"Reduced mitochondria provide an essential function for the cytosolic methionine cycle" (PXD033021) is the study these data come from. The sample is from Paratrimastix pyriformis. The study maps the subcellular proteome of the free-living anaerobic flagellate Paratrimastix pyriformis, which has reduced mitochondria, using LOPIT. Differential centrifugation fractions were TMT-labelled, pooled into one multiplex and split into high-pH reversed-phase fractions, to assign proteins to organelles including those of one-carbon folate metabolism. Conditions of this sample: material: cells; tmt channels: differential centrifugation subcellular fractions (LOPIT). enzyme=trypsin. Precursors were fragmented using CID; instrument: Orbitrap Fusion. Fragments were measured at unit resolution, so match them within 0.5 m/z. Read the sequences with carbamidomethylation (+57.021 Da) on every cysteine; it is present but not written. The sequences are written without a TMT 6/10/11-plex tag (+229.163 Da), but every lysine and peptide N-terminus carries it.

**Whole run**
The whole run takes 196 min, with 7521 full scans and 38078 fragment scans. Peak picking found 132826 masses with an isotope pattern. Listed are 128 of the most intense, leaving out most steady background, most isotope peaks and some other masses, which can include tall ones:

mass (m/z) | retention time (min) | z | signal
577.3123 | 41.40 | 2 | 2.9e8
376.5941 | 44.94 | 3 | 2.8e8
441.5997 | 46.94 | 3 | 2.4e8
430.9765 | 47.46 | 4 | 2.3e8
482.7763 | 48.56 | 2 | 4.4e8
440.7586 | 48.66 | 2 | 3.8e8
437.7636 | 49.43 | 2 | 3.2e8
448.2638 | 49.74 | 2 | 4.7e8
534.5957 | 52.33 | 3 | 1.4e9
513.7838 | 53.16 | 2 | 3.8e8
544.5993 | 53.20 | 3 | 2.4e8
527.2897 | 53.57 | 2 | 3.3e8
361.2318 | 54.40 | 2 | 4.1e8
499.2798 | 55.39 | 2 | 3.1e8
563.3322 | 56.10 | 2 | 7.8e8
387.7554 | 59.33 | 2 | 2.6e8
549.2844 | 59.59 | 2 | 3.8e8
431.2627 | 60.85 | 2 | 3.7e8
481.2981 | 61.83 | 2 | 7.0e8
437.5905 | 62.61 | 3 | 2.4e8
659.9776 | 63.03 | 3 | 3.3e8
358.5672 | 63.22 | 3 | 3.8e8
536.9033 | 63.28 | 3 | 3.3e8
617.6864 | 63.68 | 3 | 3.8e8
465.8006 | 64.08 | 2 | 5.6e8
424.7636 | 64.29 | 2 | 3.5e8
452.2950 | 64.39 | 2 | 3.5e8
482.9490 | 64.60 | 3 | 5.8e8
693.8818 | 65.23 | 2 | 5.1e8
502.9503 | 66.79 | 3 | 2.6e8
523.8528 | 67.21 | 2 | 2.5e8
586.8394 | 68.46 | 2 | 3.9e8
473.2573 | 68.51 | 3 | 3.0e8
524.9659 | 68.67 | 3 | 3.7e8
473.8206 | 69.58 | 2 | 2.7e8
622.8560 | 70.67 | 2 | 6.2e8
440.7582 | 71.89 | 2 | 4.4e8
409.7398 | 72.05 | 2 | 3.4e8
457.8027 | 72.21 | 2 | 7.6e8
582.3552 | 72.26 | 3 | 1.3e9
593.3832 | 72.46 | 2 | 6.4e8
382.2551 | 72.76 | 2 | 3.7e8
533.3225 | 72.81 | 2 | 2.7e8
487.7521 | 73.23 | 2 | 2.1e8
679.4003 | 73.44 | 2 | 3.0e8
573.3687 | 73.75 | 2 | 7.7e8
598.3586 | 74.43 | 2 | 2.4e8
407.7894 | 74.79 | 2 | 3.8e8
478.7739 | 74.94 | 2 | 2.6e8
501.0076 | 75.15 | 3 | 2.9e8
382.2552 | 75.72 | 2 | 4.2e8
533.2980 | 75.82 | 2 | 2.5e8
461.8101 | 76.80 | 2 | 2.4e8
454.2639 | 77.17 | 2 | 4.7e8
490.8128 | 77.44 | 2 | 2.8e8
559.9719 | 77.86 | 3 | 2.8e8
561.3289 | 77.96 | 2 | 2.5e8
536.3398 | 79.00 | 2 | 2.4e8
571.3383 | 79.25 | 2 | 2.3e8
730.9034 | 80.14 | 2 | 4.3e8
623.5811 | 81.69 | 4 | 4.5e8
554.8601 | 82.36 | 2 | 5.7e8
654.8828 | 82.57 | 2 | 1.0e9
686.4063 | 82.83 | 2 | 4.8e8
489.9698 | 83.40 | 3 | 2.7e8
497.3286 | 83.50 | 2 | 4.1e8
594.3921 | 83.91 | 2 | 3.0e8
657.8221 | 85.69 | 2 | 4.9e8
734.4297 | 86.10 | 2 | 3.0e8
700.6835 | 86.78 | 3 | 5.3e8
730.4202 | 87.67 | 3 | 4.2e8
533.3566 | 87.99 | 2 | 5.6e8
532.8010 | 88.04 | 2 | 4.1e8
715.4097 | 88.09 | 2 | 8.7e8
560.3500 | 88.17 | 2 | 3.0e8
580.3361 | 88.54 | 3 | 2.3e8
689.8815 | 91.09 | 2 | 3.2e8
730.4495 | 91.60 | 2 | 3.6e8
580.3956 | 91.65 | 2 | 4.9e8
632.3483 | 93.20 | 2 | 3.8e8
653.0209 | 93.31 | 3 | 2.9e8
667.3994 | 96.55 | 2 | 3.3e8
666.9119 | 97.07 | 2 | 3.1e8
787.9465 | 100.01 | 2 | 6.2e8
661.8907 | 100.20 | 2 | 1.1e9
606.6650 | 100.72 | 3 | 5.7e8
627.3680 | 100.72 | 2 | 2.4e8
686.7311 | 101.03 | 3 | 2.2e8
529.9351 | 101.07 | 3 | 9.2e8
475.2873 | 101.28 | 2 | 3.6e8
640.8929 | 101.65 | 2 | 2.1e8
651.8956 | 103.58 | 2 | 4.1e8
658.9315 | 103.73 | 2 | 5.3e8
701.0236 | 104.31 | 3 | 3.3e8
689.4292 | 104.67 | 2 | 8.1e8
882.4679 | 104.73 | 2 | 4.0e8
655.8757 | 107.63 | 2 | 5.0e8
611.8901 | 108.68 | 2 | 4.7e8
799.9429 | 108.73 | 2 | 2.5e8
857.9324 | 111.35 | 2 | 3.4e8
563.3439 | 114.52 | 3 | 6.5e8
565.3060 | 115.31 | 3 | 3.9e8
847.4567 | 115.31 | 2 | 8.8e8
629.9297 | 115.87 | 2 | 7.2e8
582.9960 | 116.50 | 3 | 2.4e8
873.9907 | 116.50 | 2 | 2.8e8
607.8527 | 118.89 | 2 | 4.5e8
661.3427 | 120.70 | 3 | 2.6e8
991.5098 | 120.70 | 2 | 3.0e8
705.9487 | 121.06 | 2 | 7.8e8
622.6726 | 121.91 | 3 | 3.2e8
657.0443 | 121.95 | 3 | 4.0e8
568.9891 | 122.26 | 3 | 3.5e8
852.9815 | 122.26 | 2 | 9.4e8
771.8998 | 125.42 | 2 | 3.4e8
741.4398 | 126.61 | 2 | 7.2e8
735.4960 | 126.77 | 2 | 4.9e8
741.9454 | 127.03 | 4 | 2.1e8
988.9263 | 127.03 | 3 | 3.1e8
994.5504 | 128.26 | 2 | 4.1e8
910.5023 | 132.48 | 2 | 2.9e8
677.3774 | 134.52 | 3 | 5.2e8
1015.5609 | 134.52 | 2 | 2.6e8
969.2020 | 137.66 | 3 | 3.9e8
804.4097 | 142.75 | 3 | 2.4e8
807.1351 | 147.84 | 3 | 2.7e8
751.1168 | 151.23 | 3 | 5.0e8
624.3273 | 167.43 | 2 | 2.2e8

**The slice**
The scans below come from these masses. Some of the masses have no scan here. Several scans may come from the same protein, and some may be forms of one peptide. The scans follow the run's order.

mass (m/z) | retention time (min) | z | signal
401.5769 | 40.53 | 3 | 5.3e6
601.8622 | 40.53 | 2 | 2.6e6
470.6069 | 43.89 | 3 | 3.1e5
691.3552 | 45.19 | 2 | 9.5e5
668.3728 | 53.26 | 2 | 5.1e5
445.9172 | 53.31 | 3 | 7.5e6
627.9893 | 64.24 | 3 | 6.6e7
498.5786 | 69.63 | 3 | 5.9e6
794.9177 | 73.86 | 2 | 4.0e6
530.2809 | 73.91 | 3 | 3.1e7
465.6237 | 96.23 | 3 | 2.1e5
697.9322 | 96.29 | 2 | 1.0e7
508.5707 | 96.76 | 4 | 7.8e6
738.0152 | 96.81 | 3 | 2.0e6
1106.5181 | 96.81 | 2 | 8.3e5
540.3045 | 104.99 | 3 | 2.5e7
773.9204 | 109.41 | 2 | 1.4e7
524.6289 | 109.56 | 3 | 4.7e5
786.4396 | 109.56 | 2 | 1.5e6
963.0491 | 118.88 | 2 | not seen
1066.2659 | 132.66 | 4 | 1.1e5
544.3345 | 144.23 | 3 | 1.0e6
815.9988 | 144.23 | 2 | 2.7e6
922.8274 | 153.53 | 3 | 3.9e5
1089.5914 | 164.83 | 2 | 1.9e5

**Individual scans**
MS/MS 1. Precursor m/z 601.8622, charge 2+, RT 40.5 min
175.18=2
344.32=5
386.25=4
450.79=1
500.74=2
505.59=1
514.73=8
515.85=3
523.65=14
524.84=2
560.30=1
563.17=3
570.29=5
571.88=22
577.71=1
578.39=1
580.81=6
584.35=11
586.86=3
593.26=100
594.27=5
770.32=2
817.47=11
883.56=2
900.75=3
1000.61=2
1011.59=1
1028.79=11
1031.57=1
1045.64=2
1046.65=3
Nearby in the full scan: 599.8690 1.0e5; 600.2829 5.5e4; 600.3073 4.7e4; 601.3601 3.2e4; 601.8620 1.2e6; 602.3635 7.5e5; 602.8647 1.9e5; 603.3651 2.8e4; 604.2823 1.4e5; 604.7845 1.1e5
Peak annotations: 175.18 = y1, 386.25 = b1, 593.26 = precursor-18^2, 817.47 = y8, 900.75 = b7, 1000.61 = a8, 1028.79 = b8
First choice: RGSLSGLQR, 98%

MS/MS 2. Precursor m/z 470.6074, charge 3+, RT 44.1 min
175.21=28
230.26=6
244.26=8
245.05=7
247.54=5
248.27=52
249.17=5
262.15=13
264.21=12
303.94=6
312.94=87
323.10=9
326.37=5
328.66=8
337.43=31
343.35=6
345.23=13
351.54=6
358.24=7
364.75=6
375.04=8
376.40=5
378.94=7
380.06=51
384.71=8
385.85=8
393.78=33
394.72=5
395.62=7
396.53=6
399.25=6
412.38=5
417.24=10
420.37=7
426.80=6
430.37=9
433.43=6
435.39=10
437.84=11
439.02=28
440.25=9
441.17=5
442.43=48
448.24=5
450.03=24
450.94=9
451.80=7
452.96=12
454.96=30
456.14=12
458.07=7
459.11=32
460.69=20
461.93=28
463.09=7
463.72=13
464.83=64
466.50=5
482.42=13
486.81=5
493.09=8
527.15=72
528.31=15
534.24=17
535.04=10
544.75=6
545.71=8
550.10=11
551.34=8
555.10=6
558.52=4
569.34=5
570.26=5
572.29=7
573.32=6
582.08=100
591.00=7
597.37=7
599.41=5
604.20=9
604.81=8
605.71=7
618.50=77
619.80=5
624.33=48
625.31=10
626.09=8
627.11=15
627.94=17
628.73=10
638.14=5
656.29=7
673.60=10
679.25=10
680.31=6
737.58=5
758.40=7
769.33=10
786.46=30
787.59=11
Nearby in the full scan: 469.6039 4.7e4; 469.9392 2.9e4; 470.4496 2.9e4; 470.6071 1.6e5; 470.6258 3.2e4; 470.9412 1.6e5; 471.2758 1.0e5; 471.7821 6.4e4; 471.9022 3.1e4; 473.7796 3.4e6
Peak annotations: 175.21 = y1, 264.21 = y5^2, 312.94 = y6^2, 337.43 = b4^2, 358.24 = a1, 393.78 = b5^2, 430.37 = y4, 442.43 = b6^2, 464.83 = precursor-18^3, 527.15 = y5, 528.31 = y5 iso1, 534.24 = b8^2, 618.50 = b10^2, 624.33 = y6, 625.31 = y6 iso1, 786.46 = b5, 787.59 = b5 iso1
First choice: REASIPPSPAR, 99%

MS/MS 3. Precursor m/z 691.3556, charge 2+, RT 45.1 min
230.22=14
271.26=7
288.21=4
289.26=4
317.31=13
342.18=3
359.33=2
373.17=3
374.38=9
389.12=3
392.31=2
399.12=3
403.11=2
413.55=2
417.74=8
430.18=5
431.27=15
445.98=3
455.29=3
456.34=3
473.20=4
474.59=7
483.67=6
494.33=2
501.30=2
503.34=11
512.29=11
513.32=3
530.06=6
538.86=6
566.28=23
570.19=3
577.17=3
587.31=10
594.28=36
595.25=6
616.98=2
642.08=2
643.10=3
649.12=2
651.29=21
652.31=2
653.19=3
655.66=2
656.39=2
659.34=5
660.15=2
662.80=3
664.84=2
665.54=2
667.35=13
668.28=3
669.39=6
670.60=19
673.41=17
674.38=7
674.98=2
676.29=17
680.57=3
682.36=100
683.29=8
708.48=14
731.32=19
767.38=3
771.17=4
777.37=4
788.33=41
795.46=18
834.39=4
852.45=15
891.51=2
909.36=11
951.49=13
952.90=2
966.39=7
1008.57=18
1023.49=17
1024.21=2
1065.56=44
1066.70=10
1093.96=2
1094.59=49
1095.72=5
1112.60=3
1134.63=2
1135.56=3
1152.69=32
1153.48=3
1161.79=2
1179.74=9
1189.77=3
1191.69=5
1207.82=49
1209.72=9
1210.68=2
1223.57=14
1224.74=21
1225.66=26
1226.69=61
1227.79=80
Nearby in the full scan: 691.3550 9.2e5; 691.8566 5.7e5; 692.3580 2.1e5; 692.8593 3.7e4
Peak annotations: 271.26 = y2-17, 288.21 = y2, 317.31 = b1, 359.33 = y3, 374.38 = b2, 431.27 = b3, 455.29 = y5-18, 512.29 = y6-18, 566.28 = a4, 587.31 = y7, 594.28 = b4, 595.25 = b4 iso1, 651.29 = b5, 652.31 = b5 iso1, 656.39 = y8-18, 682.36 = precursor-18^2, 708.48 = b6, 731.32 = y9, 777.37 = b7-18, 788.33 = y10, 795.46 = b7, 834.39 = b8-18, 852.45 = b8, 891.51 = b9-18, 909.36 = b9, 951.49 = y11, 966.39 = b10, 1008.57 = y12, 1023.49 = b11, 1065.56 = y13, 1066.70 = y13 iso1, 1094.59 = b12, 1095.72 = b12 iso1, 1207.82 = b13
First choice: SGGYGGSGGGGALR, 99%

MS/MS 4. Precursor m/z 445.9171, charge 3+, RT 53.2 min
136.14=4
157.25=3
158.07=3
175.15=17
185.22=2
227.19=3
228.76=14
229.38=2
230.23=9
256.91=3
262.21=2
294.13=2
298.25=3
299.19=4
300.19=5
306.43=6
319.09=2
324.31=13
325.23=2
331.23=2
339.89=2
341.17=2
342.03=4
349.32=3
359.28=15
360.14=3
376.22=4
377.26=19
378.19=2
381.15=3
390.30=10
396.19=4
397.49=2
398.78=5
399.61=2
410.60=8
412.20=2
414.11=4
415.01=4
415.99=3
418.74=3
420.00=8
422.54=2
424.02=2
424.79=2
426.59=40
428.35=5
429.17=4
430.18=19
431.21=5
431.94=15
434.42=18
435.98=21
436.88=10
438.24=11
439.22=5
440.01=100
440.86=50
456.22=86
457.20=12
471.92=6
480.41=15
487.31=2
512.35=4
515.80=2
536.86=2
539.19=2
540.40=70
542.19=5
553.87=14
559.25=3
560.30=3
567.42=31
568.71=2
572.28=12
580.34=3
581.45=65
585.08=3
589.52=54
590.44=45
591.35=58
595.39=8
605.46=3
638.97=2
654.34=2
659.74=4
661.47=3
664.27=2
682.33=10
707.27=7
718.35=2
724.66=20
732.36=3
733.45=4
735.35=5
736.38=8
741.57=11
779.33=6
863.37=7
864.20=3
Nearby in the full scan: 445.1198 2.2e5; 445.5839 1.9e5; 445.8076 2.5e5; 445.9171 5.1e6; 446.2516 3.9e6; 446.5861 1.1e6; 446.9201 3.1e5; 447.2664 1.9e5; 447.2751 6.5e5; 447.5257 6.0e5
Peak annotations: 136.14 = immonium Y, 175.15 = y1, 228.76 = y4^2, 262.21 = y2, 349.32 = a1, 359.28 = y3, 360.14 = y3 iso1, 377.26 = b1, 378.19 = b1 iso1, 398.78 = y7^2, 431.94 = b5-18^2, 438.24 = y4-18, 440.01 = precursor-18^3, 456.22 = y4, 457.20 = y4 iso1, 480.41 = y8^2 or b6-18^2, 512.35 = a2, 540.40 = b2, 572.28 = b8-18^2, 581.45 = b8^2, 595.39 = y5-17
First choice: FYPSRPPSR, 99%

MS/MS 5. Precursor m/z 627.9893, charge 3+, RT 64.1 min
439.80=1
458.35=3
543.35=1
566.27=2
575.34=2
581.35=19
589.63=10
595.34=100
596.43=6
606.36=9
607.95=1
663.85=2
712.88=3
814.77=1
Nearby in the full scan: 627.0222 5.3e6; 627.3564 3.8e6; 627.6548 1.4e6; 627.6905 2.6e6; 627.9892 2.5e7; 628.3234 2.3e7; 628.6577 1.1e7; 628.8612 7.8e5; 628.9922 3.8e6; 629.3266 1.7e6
Peak annotations: -
First choice: no peptide assigned

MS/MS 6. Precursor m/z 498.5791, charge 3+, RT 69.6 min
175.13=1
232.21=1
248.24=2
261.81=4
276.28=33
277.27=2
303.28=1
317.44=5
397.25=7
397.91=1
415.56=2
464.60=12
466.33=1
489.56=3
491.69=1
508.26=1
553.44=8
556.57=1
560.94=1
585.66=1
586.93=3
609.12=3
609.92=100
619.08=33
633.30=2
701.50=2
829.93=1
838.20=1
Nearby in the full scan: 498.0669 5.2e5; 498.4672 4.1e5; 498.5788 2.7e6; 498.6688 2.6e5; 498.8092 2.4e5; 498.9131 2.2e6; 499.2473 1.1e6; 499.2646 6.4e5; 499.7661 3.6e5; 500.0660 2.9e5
Peak annotations: 276.28 = y2, 397.25 = b4^2, 464.60 = y7-18^2, 609.92 = b7^2, 701.50 = y5
First choice: RYEDYFDTR, 35%

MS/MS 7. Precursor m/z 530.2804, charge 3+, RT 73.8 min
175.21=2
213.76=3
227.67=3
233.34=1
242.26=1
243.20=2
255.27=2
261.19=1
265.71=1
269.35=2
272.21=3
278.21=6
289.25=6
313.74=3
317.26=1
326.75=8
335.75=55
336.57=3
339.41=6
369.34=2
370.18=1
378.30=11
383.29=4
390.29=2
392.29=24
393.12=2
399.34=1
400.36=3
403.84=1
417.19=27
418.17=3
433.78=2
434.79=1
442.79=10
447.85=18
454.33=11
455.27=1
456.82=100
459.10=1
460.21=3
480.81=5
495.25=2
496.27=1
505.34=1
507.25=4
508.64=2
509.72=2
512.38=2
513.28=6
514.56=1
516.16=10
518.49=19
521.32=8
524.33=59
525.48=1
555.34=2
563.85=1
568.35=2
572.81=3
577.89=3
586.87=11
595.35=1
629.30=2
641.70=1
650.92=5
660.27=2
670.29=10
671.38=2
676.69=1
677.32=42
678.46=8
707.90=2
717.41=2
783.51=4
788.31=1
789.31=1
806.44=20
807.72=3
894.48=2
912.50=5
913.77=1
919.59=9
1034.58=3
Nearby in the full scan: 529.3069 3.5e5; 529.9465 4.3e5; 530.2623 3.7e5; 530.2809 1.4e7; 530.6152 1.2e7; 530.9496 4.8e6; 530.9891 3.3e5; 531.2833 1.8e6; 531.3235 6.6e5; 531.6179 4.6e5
Peak annotations: 227.67 = b2^2, 272.21 = y2-17, 278.21 = b3^2, 326.75 = b4-18^2, 335.75 = b4^2, 339.41 = y5^2, 392.29 = b5^2, 417.19 = y3, 418.17 = y3 iso1, 447.85 = b6-18^2, 454.33 = b2, 455.27 = b2 iso1, 456.82 = b6^2, 460.21 = y7^2, 513.28 = y4-17, 521.32 = b7-18^2, 524.33 = precursor-18^3, 555.34 = b3, 586.87 = b8^2, 650.92 = b9^2, 670.29 = b4, 671.38 = b4 iso1, 677.32 = y5, 678.46 = y5 iso1, 783.51 = b5, 806.44 = y6, 912.50 = b6, 919.59 = y7, 1034.58 = y8
First choice: SHTDLEFLQNR, 99%

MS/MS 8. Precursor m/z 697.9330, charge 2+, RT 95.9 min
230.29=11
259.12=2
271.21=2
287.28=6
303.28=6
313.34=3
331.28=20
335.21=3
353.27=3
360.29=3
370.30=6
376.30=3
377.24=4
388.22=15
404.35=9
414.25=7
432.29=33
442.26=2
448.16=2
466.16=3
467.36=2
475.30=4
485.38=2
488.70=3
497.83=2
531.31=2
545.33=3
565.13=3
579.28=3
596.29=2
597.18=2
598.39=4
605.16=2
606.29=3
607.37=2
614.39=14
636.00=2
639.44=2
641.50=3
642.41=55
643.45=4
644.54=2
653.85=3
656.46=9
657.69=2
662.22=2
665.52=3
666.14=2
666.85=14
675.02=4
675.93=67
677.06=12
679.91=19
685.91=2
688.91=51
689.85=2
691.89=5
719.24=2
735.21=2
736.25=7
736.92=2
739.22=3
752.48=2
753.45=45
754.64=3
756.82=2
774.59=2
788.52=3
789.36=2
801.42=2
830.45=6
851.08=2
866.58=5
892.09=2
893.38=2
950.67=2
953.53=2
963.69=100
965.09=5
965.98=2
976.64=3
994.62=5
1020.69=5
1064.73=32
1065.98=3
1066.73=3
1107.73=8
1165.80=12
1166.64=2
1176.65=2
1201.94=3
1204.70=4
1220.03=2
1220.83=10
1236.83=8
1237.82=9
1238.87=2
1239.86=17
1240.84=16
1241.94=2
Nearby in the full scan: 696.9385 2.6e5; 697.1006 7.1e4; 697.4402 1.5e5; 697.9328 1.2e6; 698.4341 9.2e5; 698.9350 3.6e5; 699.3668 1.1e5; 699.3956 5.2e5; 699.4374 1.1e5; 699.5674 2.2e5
Peak annotations: 303.28 = a1, 331.28 = b1, 377.24 = y7^2, 404.35 = a2, 414.25 = b2-18, 432.29 = b2, 614.39 = a4, 642.41 = b4, 643.45 = b4 iso1, 656.46 = y6, 688.91 = precursor-18^2, 753.45 = y7, 754.64 = y7 iso1, 866.58 = y8, 963.69 = y9, 976.64 = b8-18, 994.62 = b8, 1064.73 = y10, 1107.73 = b9, 1220.83 = b10
First choice: TTPLPPGTILR, 99%

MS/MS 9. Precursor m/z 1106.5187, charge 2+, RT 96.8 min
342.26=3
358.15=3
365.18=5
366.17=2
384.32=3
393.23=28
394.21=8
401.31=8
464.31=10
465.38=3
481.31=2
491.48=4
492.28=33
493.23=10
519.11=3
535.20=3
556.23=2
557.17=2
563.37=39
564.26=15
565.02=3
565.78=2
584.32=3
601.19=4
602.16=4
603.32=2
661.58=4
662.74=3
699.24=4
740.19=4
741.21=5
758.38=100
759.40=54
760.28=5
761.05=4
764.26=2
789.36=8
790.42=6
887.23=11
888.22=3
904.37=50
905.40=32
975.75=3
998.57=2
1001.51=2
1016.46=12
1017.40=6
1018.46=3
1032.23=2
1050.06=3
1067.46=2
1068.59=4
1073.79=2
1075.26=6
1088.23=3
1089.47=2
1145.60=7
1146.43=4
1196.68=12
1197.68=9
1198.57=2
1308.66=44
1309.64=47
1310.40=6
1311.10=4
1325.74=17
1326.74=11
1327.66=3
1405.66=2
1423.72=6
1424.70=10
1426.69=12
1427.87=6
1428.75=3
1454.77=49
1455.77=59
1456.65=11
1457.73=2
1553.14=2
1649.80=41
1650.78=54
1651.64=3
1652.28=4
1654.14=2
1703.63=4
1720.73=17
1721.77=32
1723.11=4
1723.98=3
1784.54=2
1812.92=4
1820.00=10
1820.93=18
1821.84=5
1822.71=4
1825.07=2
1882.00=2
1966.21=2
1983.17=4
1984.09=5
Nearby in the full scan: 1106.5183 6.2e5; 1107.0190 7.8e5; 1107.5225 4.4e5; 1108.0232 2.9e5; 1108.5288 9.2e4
Peak annotations: 365.18 = a1, 384.32 = y3-17, 393.23 = b1, 394.21 = b1 iso1, 401.31 = y3, 464.31 = a2, 492.28 = b2, 493.23 = b2 iso1, 535.20 = a3, 563.37 = b3, 758.38 = y6, 759.40 = y6 iso1, 789.36 = b5, 887.23 = y7, 888.22 = y7 iso1, 904.37 = b6, 905.40 = b6 iso1, 998.57 = y8-18, 1016.46 = y8, 1017.40 = y8 iso1, 1067.46 = b7, 1145.60 = y9, 1146.43 = y9 iso1, 1196.68 = b8, 1197.68 = b8 iso1, 1308.66 = y10, 1325.74 = b9, 1326.74 = b9 iso1, 1405.66 = y11-18, 1423.72 = y11, 1426.69 = a10, 1454.77 = b10, 1649.80 = y13, 1703.63 = y14-17, 1720.73 = y14, 1820.00 = y15
First choice: YVAPEDYEEEPPYPER, 99%

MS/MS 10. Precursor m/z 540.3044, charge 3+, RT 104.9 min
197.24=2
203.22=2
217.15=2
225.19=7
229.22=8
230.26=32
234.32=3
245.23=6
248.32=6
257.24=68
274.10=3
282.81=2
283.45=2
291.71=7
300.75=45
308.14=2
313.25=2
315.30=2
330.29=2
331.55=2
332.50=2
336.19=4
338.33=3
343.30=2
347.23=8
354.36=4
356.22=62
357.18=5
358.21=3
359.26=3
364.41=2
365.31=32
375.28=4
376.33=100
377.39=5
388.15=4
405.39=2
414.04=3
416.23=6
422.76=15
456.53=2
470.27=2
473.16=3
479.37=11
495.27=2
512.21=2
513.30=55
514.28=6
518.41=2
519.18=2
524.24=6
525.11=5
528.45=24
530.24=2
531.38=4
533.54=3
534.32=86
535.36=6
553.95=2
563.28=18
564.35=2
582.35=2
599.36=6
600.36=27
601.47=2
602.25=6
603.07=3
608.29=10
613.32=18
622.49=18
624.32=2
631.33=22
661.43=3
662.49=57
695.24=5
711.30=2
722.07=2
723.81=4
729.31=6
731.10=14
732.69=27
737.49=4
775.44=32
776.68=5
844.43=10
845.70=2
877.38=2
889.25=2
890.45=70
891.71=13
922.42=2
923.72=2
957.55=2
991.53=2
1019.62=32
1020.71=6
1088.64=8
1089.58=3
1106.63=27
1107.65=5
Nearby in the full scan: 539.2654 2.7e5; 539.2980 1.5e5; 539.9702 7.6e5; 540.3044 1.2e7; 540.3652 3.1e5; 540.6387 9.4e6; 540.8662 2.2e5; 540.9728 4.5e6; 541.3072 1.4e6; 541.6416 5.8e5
Peak annotations: 257.24 = y2^2, 300.75 = y3^2, 356.22 = y4-18^2, 365.31 = y4^2, 376.33 = y1, 377.39 = y1 iso1, 416.23 = b1, 422.76 = y5^2, 479.37 = y6^2, 513.30 = y2, 514.28 = y2 iso1, 534.32 = precursor-18^3, 563.28 = b2, 564.35 = b2 iso1, 582.35 = y3-18, 600.36 = y3, 601.47 = y3 iso1, 613.32 = b8-18^2, 622.49 = b8^2, 662.49 = b3, 729.31 = y4, 775.44 = b4, 844.43 = y5, 890.45 = b5, 957.55 = y6, 1019.62 = b6, 1020.71 = b6 iso1, 1106.63 = b7, 1107.65 = b7 iso1
First choice: WFVLDESHK, 99%

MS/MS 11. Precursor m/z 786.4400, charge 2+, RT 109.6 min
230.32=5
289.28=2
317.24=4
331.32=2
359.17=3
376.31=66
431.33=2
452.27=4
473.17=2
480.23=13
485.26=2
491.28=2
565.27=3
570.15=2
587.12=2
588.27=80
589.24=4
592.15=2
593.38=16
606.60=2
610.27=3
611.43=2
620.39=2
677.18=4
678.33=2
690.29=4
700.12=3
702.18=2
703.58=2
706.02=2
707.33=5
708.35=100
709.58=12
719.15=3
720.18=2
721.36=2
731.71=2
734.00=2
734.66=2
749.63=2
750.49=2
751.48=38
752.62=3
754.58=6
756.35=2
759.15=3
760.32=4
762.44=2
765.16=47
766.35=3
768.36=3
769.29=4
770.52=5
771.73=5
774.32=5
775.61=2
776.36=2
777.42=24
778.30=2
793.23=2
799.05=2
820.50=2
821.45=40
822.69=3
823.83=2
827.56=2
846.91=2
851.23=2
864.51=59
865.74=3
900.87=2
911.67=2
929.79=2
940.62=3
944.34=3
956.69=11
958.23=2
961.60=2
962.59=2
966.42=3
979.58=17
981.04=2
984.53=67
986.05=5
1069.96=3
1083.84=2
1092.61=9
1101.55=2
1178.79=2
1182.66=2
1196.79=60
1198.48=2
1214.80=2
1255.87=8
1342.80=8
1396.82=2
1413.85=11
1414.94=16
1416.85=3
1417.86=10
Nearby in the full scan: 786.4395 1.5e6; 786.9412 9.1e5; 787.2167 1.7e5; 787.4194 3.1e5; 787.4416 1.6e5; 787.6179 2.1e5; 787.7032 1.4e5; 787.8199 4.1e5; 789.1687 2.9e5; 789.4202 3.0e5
Peak annotations: 289.28 = a1, 317.24 = b1, 359.17 = y1-17, 376.31 = y1, 452.27 = a2, 480.23 = b2, 491.28 = y2, 565.27 = a3, 588.27 = y3, 589.24 = y3 iso1, 593.38 = b3, 690.29 = b4-18, 708.35 = b4, 751.48 = y4, 752.62 = y4 iso1, 777.42 = precursor-18^2, 821.45 = b5, 864.51 = y5, 979.58 = y6, 984.53 = b6, 1092.61 = y7, 1196.79 = b8, 1255.87 = y8
First choice: SYLDLYPDK, 99%

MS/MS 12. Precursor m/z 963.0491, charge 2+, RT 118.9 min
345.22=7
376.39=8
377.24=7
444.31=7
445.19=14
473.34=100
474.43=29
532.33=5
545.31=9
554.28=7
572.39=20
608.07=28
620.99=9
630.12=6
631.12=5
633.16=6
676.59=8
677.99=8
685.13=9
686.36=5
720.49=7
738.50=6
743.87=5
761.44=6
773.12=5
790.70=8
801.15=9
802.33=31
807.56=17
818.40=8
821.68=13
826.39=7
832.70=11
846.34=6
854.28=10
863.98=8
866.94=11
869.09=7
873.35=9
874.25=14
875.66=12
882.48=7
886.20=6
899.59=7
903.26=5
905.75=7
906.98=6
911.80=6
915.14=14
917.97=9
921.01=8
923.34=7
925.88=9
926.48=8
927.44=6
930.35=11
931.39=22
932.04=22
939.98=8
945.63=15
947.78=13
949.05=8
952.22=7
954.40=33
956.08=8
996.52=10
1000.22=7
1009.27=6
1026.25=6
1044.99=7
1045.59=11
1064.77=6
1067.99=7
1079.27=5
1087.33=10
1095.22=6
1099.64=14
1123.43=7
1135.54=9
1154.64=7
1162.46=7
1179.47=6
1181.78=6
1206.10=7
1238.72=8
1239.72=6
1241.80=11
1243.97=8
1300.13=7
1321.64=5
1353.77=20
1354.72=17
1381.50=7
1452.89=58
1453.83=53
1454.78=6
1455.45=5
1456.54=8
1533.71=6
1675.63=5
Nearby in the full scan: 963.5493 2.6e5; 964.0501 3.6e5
Peak annotations: 345.22 = b1, 376.39 = y1, 444.31 = b2, 473.34 = y2, 474.43 = y2 iso1, 572.39 = y3, 873.35 = b6, 930.35 = b7, 954.40 = precursor-18^2, 1123.43 = b10-18, 1181.78 = y10, 1238.72 = y11, 1239.72 = y11 iso1, 1353.77 = b12, 1354.72 = b12 iso1, 1452.89 = b13, 1453.83 = b13 iso1
First choice: DVWGGEGGGPVLVPK, 99%

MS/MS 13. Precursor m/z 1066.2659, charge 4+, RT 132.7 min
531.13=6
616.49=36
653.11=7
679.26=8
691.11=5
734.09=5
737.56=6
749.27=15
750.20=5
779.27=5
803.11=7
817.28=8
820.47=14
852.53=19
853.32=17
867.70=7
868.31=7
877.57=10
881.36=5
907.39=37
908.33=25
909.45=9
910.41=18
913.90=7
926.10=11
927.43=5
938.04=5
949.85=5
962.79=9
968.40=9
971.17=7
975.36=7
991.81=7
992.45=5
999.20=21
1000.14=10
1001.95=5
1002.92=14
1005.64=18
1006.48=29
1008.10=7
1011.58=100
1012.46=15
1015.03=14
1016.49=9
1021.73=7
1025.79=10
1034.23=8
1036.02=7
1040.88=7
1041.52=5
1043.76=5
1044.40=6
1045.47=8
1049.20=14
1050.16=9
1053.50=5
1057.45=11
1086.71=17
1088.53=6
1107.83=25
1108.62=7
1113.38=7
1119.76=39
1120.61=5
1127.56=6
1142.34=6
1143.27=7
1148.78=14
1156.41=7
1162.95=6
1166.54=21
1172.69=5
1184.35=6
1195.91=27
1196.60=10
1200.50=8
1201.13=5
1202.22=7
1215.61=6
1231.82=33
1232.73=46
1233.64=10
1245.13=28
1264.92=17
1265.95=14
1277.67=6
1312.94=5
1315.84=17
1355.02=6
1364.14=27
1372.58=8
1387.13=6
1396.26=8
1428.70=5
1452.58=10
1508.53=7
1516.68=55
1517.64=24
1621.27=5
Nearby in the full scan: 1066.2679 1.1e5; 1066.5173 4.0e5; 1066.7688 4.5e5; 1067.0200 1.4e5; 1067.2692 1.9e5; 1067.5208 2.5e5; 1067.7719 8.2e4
Peak annotations: 531.13 = y4, 616.49 = y12^2, 749.27 = y6, 750.20 = y6 iso1, 779.27 = b5, 820.47 = y7, 852.53 = b13^2, 907.39 = y8, 908.33 = y8 iso1, 926.10 = b14^2, 1005.64 = b7, 1006.48 = y9, 1011.58 = b24^3, 1086.71 = y29^3, 1107.83 = b17^2, 1195.91 = b31^3, 1200.50 = b19^2, 1231.82 = y12, 1264.92 = b20^2, 1452.58 = b23^2, 1516.68 = b24^2
First choice: HDVVVPEGEYHIVFFTDGQETCNQPGAVSAAFDQLR, 99%

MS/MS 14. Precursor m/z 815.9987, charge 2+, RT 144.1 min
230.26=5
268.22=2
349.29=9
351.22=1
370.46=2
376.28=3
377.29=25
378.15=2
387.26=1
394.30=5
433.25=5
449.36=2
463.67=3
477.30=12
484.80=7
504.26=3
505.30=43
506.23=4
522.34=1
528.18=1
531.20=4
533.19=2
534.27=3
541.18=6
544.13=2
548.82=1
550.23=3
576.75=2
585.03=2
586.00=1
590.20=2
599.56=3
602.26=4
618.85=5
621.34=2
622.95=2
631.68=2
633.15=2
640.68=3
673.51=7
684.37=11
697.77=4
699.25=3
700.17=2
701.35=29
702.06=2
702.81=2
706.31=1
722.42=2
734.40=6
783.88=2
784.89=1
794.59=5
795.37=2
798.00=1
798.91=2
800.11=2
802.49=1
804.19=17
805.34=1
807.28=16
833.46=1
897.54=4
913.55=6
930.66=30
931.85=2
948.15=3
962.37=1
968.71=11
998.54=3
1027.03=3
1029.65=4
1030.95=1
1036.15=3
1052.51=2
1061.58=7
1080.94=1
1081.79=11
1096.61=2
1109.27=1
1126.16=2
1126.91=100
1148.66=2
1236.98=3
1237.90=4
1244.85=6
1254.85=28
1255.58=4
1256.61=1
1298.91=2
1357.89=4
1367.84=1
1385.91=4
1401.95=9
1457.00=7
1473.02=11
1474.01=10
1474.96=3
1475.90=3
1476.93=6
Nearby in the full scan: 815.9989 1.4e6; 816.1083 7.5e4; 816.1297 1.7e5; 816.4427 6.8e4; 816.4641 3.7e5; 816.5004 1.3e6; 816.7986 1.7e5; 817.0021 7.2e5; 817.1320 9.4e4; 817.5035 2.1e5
Peak annotations: 349.29 = a1, 377.29 = b1, 378.15 = b1 iso1, 477.30 = a2, 505.30 = b2, 506.23 = b2 iso1, 673.51 = a4, 684.37 = b4-17, 701.35 = b4, 807.28 = precursor-18^2, 897.54 = b6, 913.55 = y8-17, 930.66 = y8, 931.85 = y8 iso1, 968.71 = b7, 1029.65 = y9, 1081.79 = b8, 1126.91 = y10, 1237.90 = y11-17, 1244.85 = b9, 1254.85 = y11, 1357.89 = b10, 1457.00 = b11
First choice: FQPVPVALYLVR, 99%

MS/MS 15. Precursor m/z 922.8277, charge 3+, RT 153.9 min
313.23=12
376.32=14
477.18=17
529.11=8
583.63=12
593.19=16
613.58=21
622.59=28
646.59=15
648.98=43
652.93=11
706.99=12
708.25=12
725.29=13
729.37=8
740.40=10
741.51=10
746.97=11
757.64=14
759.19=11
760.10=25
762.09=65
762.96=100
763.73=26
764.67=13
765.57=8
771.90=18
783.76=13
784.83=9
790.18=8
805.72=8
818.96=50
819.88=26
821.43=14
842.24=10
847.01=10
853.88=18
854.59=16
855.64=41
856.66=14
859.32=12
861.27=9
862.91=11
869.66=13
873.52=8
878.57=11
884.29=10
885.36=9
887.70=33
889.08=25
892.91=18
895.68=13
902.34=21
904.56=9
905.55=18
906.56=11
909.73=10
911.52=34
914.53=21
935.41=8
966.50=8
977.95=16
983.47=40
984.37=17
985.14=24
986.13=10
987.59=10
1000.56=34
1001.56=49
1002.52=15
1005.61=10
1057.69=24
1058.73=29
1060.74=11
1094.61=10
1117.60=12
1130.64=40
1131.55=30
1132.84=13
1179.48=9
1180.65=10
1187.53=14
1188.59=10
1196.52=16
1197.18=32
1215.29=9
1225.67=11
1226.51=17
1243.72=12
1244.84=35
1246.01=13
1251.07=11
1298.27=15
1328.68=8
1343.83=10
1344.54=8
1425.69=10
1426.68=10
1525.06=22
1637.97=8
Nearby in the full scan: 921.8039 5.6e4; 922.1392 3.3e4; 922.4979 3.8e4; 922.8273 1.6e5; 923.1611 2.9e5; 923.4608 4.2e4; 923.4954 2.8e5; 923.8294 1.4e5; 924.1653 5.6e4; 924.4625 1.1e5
Peak annotations: 376.32 = y1, 613.58 = b10^2, 622.59 = y8^2, 646.59 = b4, 648.98 = b11^2, 818.96 = b14^2, 854.59 = y5, 855.64 = y13^2, 869.66 = b6-18, 884.29 = y14^2, 887.70 = b6, 892.91 = b15^2, 966.50 = y6-17, 983.47 = y6, 984.37 = y6 iso1, 1000.56 = b7, 1057.69 = b8, 1130.64 = y7, 1131.55 = y7 iso1, 1225.67 = b10 or y8-18, 1243.72 = y8
First choice: DITSIQLGPAAQVLFEM[Oxidation]DDTK, 99%

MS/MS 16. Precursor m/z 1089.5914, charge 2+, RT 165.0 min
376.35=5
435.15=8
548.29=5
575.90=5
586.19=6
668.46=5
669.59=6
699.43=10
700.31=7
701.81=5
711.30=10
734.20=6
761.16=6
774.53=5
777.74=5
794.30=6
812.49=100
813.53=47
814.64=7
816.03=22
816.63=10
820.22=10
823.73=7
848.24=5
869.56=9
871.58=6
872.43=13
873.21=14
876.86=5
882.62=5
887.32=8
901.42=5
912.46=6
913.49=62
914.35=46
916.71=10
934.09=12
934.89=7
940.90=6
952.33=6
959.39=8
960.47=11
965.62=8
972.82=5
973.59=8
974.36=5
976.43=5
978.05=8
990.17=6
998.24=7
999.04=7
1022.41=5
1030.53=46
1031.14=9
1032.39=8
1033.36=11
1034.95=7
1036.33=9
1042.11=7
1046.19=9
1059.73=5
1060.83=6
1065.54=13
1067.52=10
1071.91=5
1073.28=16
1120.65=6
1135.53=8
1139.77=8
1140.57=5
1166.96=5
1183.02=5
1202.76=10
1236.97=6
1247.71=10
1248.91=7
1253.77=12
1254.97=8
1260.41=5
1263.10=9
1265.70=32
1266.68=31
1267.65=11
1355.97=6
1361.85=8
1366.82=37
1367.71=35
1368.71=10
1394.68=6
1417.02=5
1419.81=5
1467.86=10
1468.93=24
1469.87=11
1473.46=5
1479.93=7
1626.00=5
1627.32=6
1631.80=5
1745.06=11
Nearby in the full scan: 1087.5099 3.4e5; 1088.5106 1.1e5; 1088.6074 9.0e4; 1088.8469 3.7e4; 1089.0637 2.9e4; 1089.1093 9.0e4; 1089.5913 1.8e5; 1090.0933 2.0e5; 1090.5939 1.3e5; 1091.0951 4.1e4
Peak annotations: 435.15 = y4, 548.29 = y5, 699.43 = b4, 711.30 = y6, 812.49 = b5, 813.53 = b5 iso1, 913.49 = b6, 914.35 = b6 iso1, 1139.77 = b8, 1140.57 = b8 iso1, 1247.71 = y11-18, 1253.77 = b9, 1265.70 = y11, 1266.68 = y11 iso1, 1366.82 = y12, 1367.71 = y12 iso1, 1467.86 = b11, 1479.93 = y13
First choice: DQLIITPENTIYISDIT, 99%

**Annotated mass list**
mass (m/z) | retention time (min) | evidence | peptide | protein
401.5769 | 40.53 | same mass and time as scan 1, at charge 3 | RGSLSGLQR | PH domain-containing protein (A0ABQ8UIS6)
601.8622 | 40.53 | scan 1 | RGSLSGLQR | PH domain-containing protein (A0ABQ8UIS6)
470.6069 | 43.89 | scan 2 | REASIPPSPAR | PH domain-containing protein (A0ABQ8UIS6)
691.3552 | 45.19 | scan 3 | SGGYGGSGGGGALR | Cell wall regulatory locus protein (A0ABQ8UNN9)
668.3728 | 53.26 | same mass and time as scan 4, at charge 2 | FYPSRPPSR | PH domain-containing protein (A0ABQ8UIS6)
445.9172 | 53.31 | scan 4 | FYPSRPPSR | PH domain-containing protein (A0ABQ8UIS6)
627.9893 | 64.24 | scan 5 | unknown | -
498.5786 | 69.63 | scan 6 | RYEDYFDTR (only a guess) | Cell wall regulatory locus protein (A0ABQ8UNN9), if the peptide is right
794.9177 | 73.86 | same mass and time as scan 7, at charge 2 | SHTDLEFLQNR | PH domain-containing protein (A0ABQ8UIS6)
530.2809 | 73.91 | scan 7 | SHTDLEFLQNR | PH domain-containing protein (A0ABQ8UIS6)
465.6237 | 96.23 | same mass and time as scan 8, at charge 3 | TTPLPPGTILR | PH domain-containing protein (A0ABQ8UIS6)
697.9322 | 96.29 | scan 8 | TTPLPPGTILR | PH domain-containing protein (A0ABQ8UIS6)
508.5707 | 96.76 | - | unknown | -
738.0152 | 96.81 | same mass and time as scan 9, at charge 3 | YVAPEDYEEEPPYPER | PH domain-containing protein (A0ABQ8UIS6)
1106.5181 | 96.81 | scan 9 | YVAPEDYEEEPPYPER | PH domain-containing protein (A0ABQ8UIS6)
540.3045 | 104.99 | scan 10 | WFVLDESHK | PH domain-containing protein (A0ABQ8UIS6)
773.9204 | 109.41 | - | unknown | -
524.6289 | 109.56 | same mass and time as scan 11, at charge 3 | SYLDLYPDK | Cell wall regulatory locus protein (A0ABQ8UNN9)
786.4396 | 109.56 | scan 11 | SYLDLYPDK | Cell wall regulatory locus protein (A0ABQ8UNN9)
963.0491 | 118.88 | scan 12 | DVWGGEGGGPVLVPK | Cell wall regulatory locus protein (A0ABQ8UNN9)
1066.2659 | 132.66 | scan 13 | HDVVVPEGEYHIVFFTDGQETCNQPGAVSAAFDQLR | VWFA domain-containing protein (A0ABQ8UMG1)
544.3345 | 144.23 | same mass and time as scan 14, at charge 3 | FQPVPVALYLVR | Cell wall regulatory locus protein (A0ABQ8UNN9)
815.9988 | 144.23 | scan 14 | FQPVPVALYLVR | Cell wall regulatory locus protein (A0ABQ8UNN9)
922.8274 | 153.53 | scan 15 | DITSIQLGPAAQVLFEM[Oxidation]DDTK | PH domain-containing protein (A0ABQ8UIS6)
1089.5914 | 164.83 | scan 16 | DQLIITPENTIYISDIT | PH domain-containing protein (A0ABQ8UIS6)

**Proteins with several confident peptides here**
- Scans 1, 2, 4, 7, 8, 9, 10, 15 and 16: 9 peptides of PH domain-containing protein (PAPYR_4931, A0ABQ8UIS6). These scans cover residues 40-48, 58-92, 141-162, 213-223, 412-427, 441-449 and 451-459 of its 525 residues.
- Scans 3, 11, 12 and 14: 4 peptides of Cell wall regulatory locus protein (PAPYR_3051, A0ABQ8UNN9). These scans cover residues 379-399, 787-801 and 1644-1657 of its 1778 residues. Scan 6 may belong here too.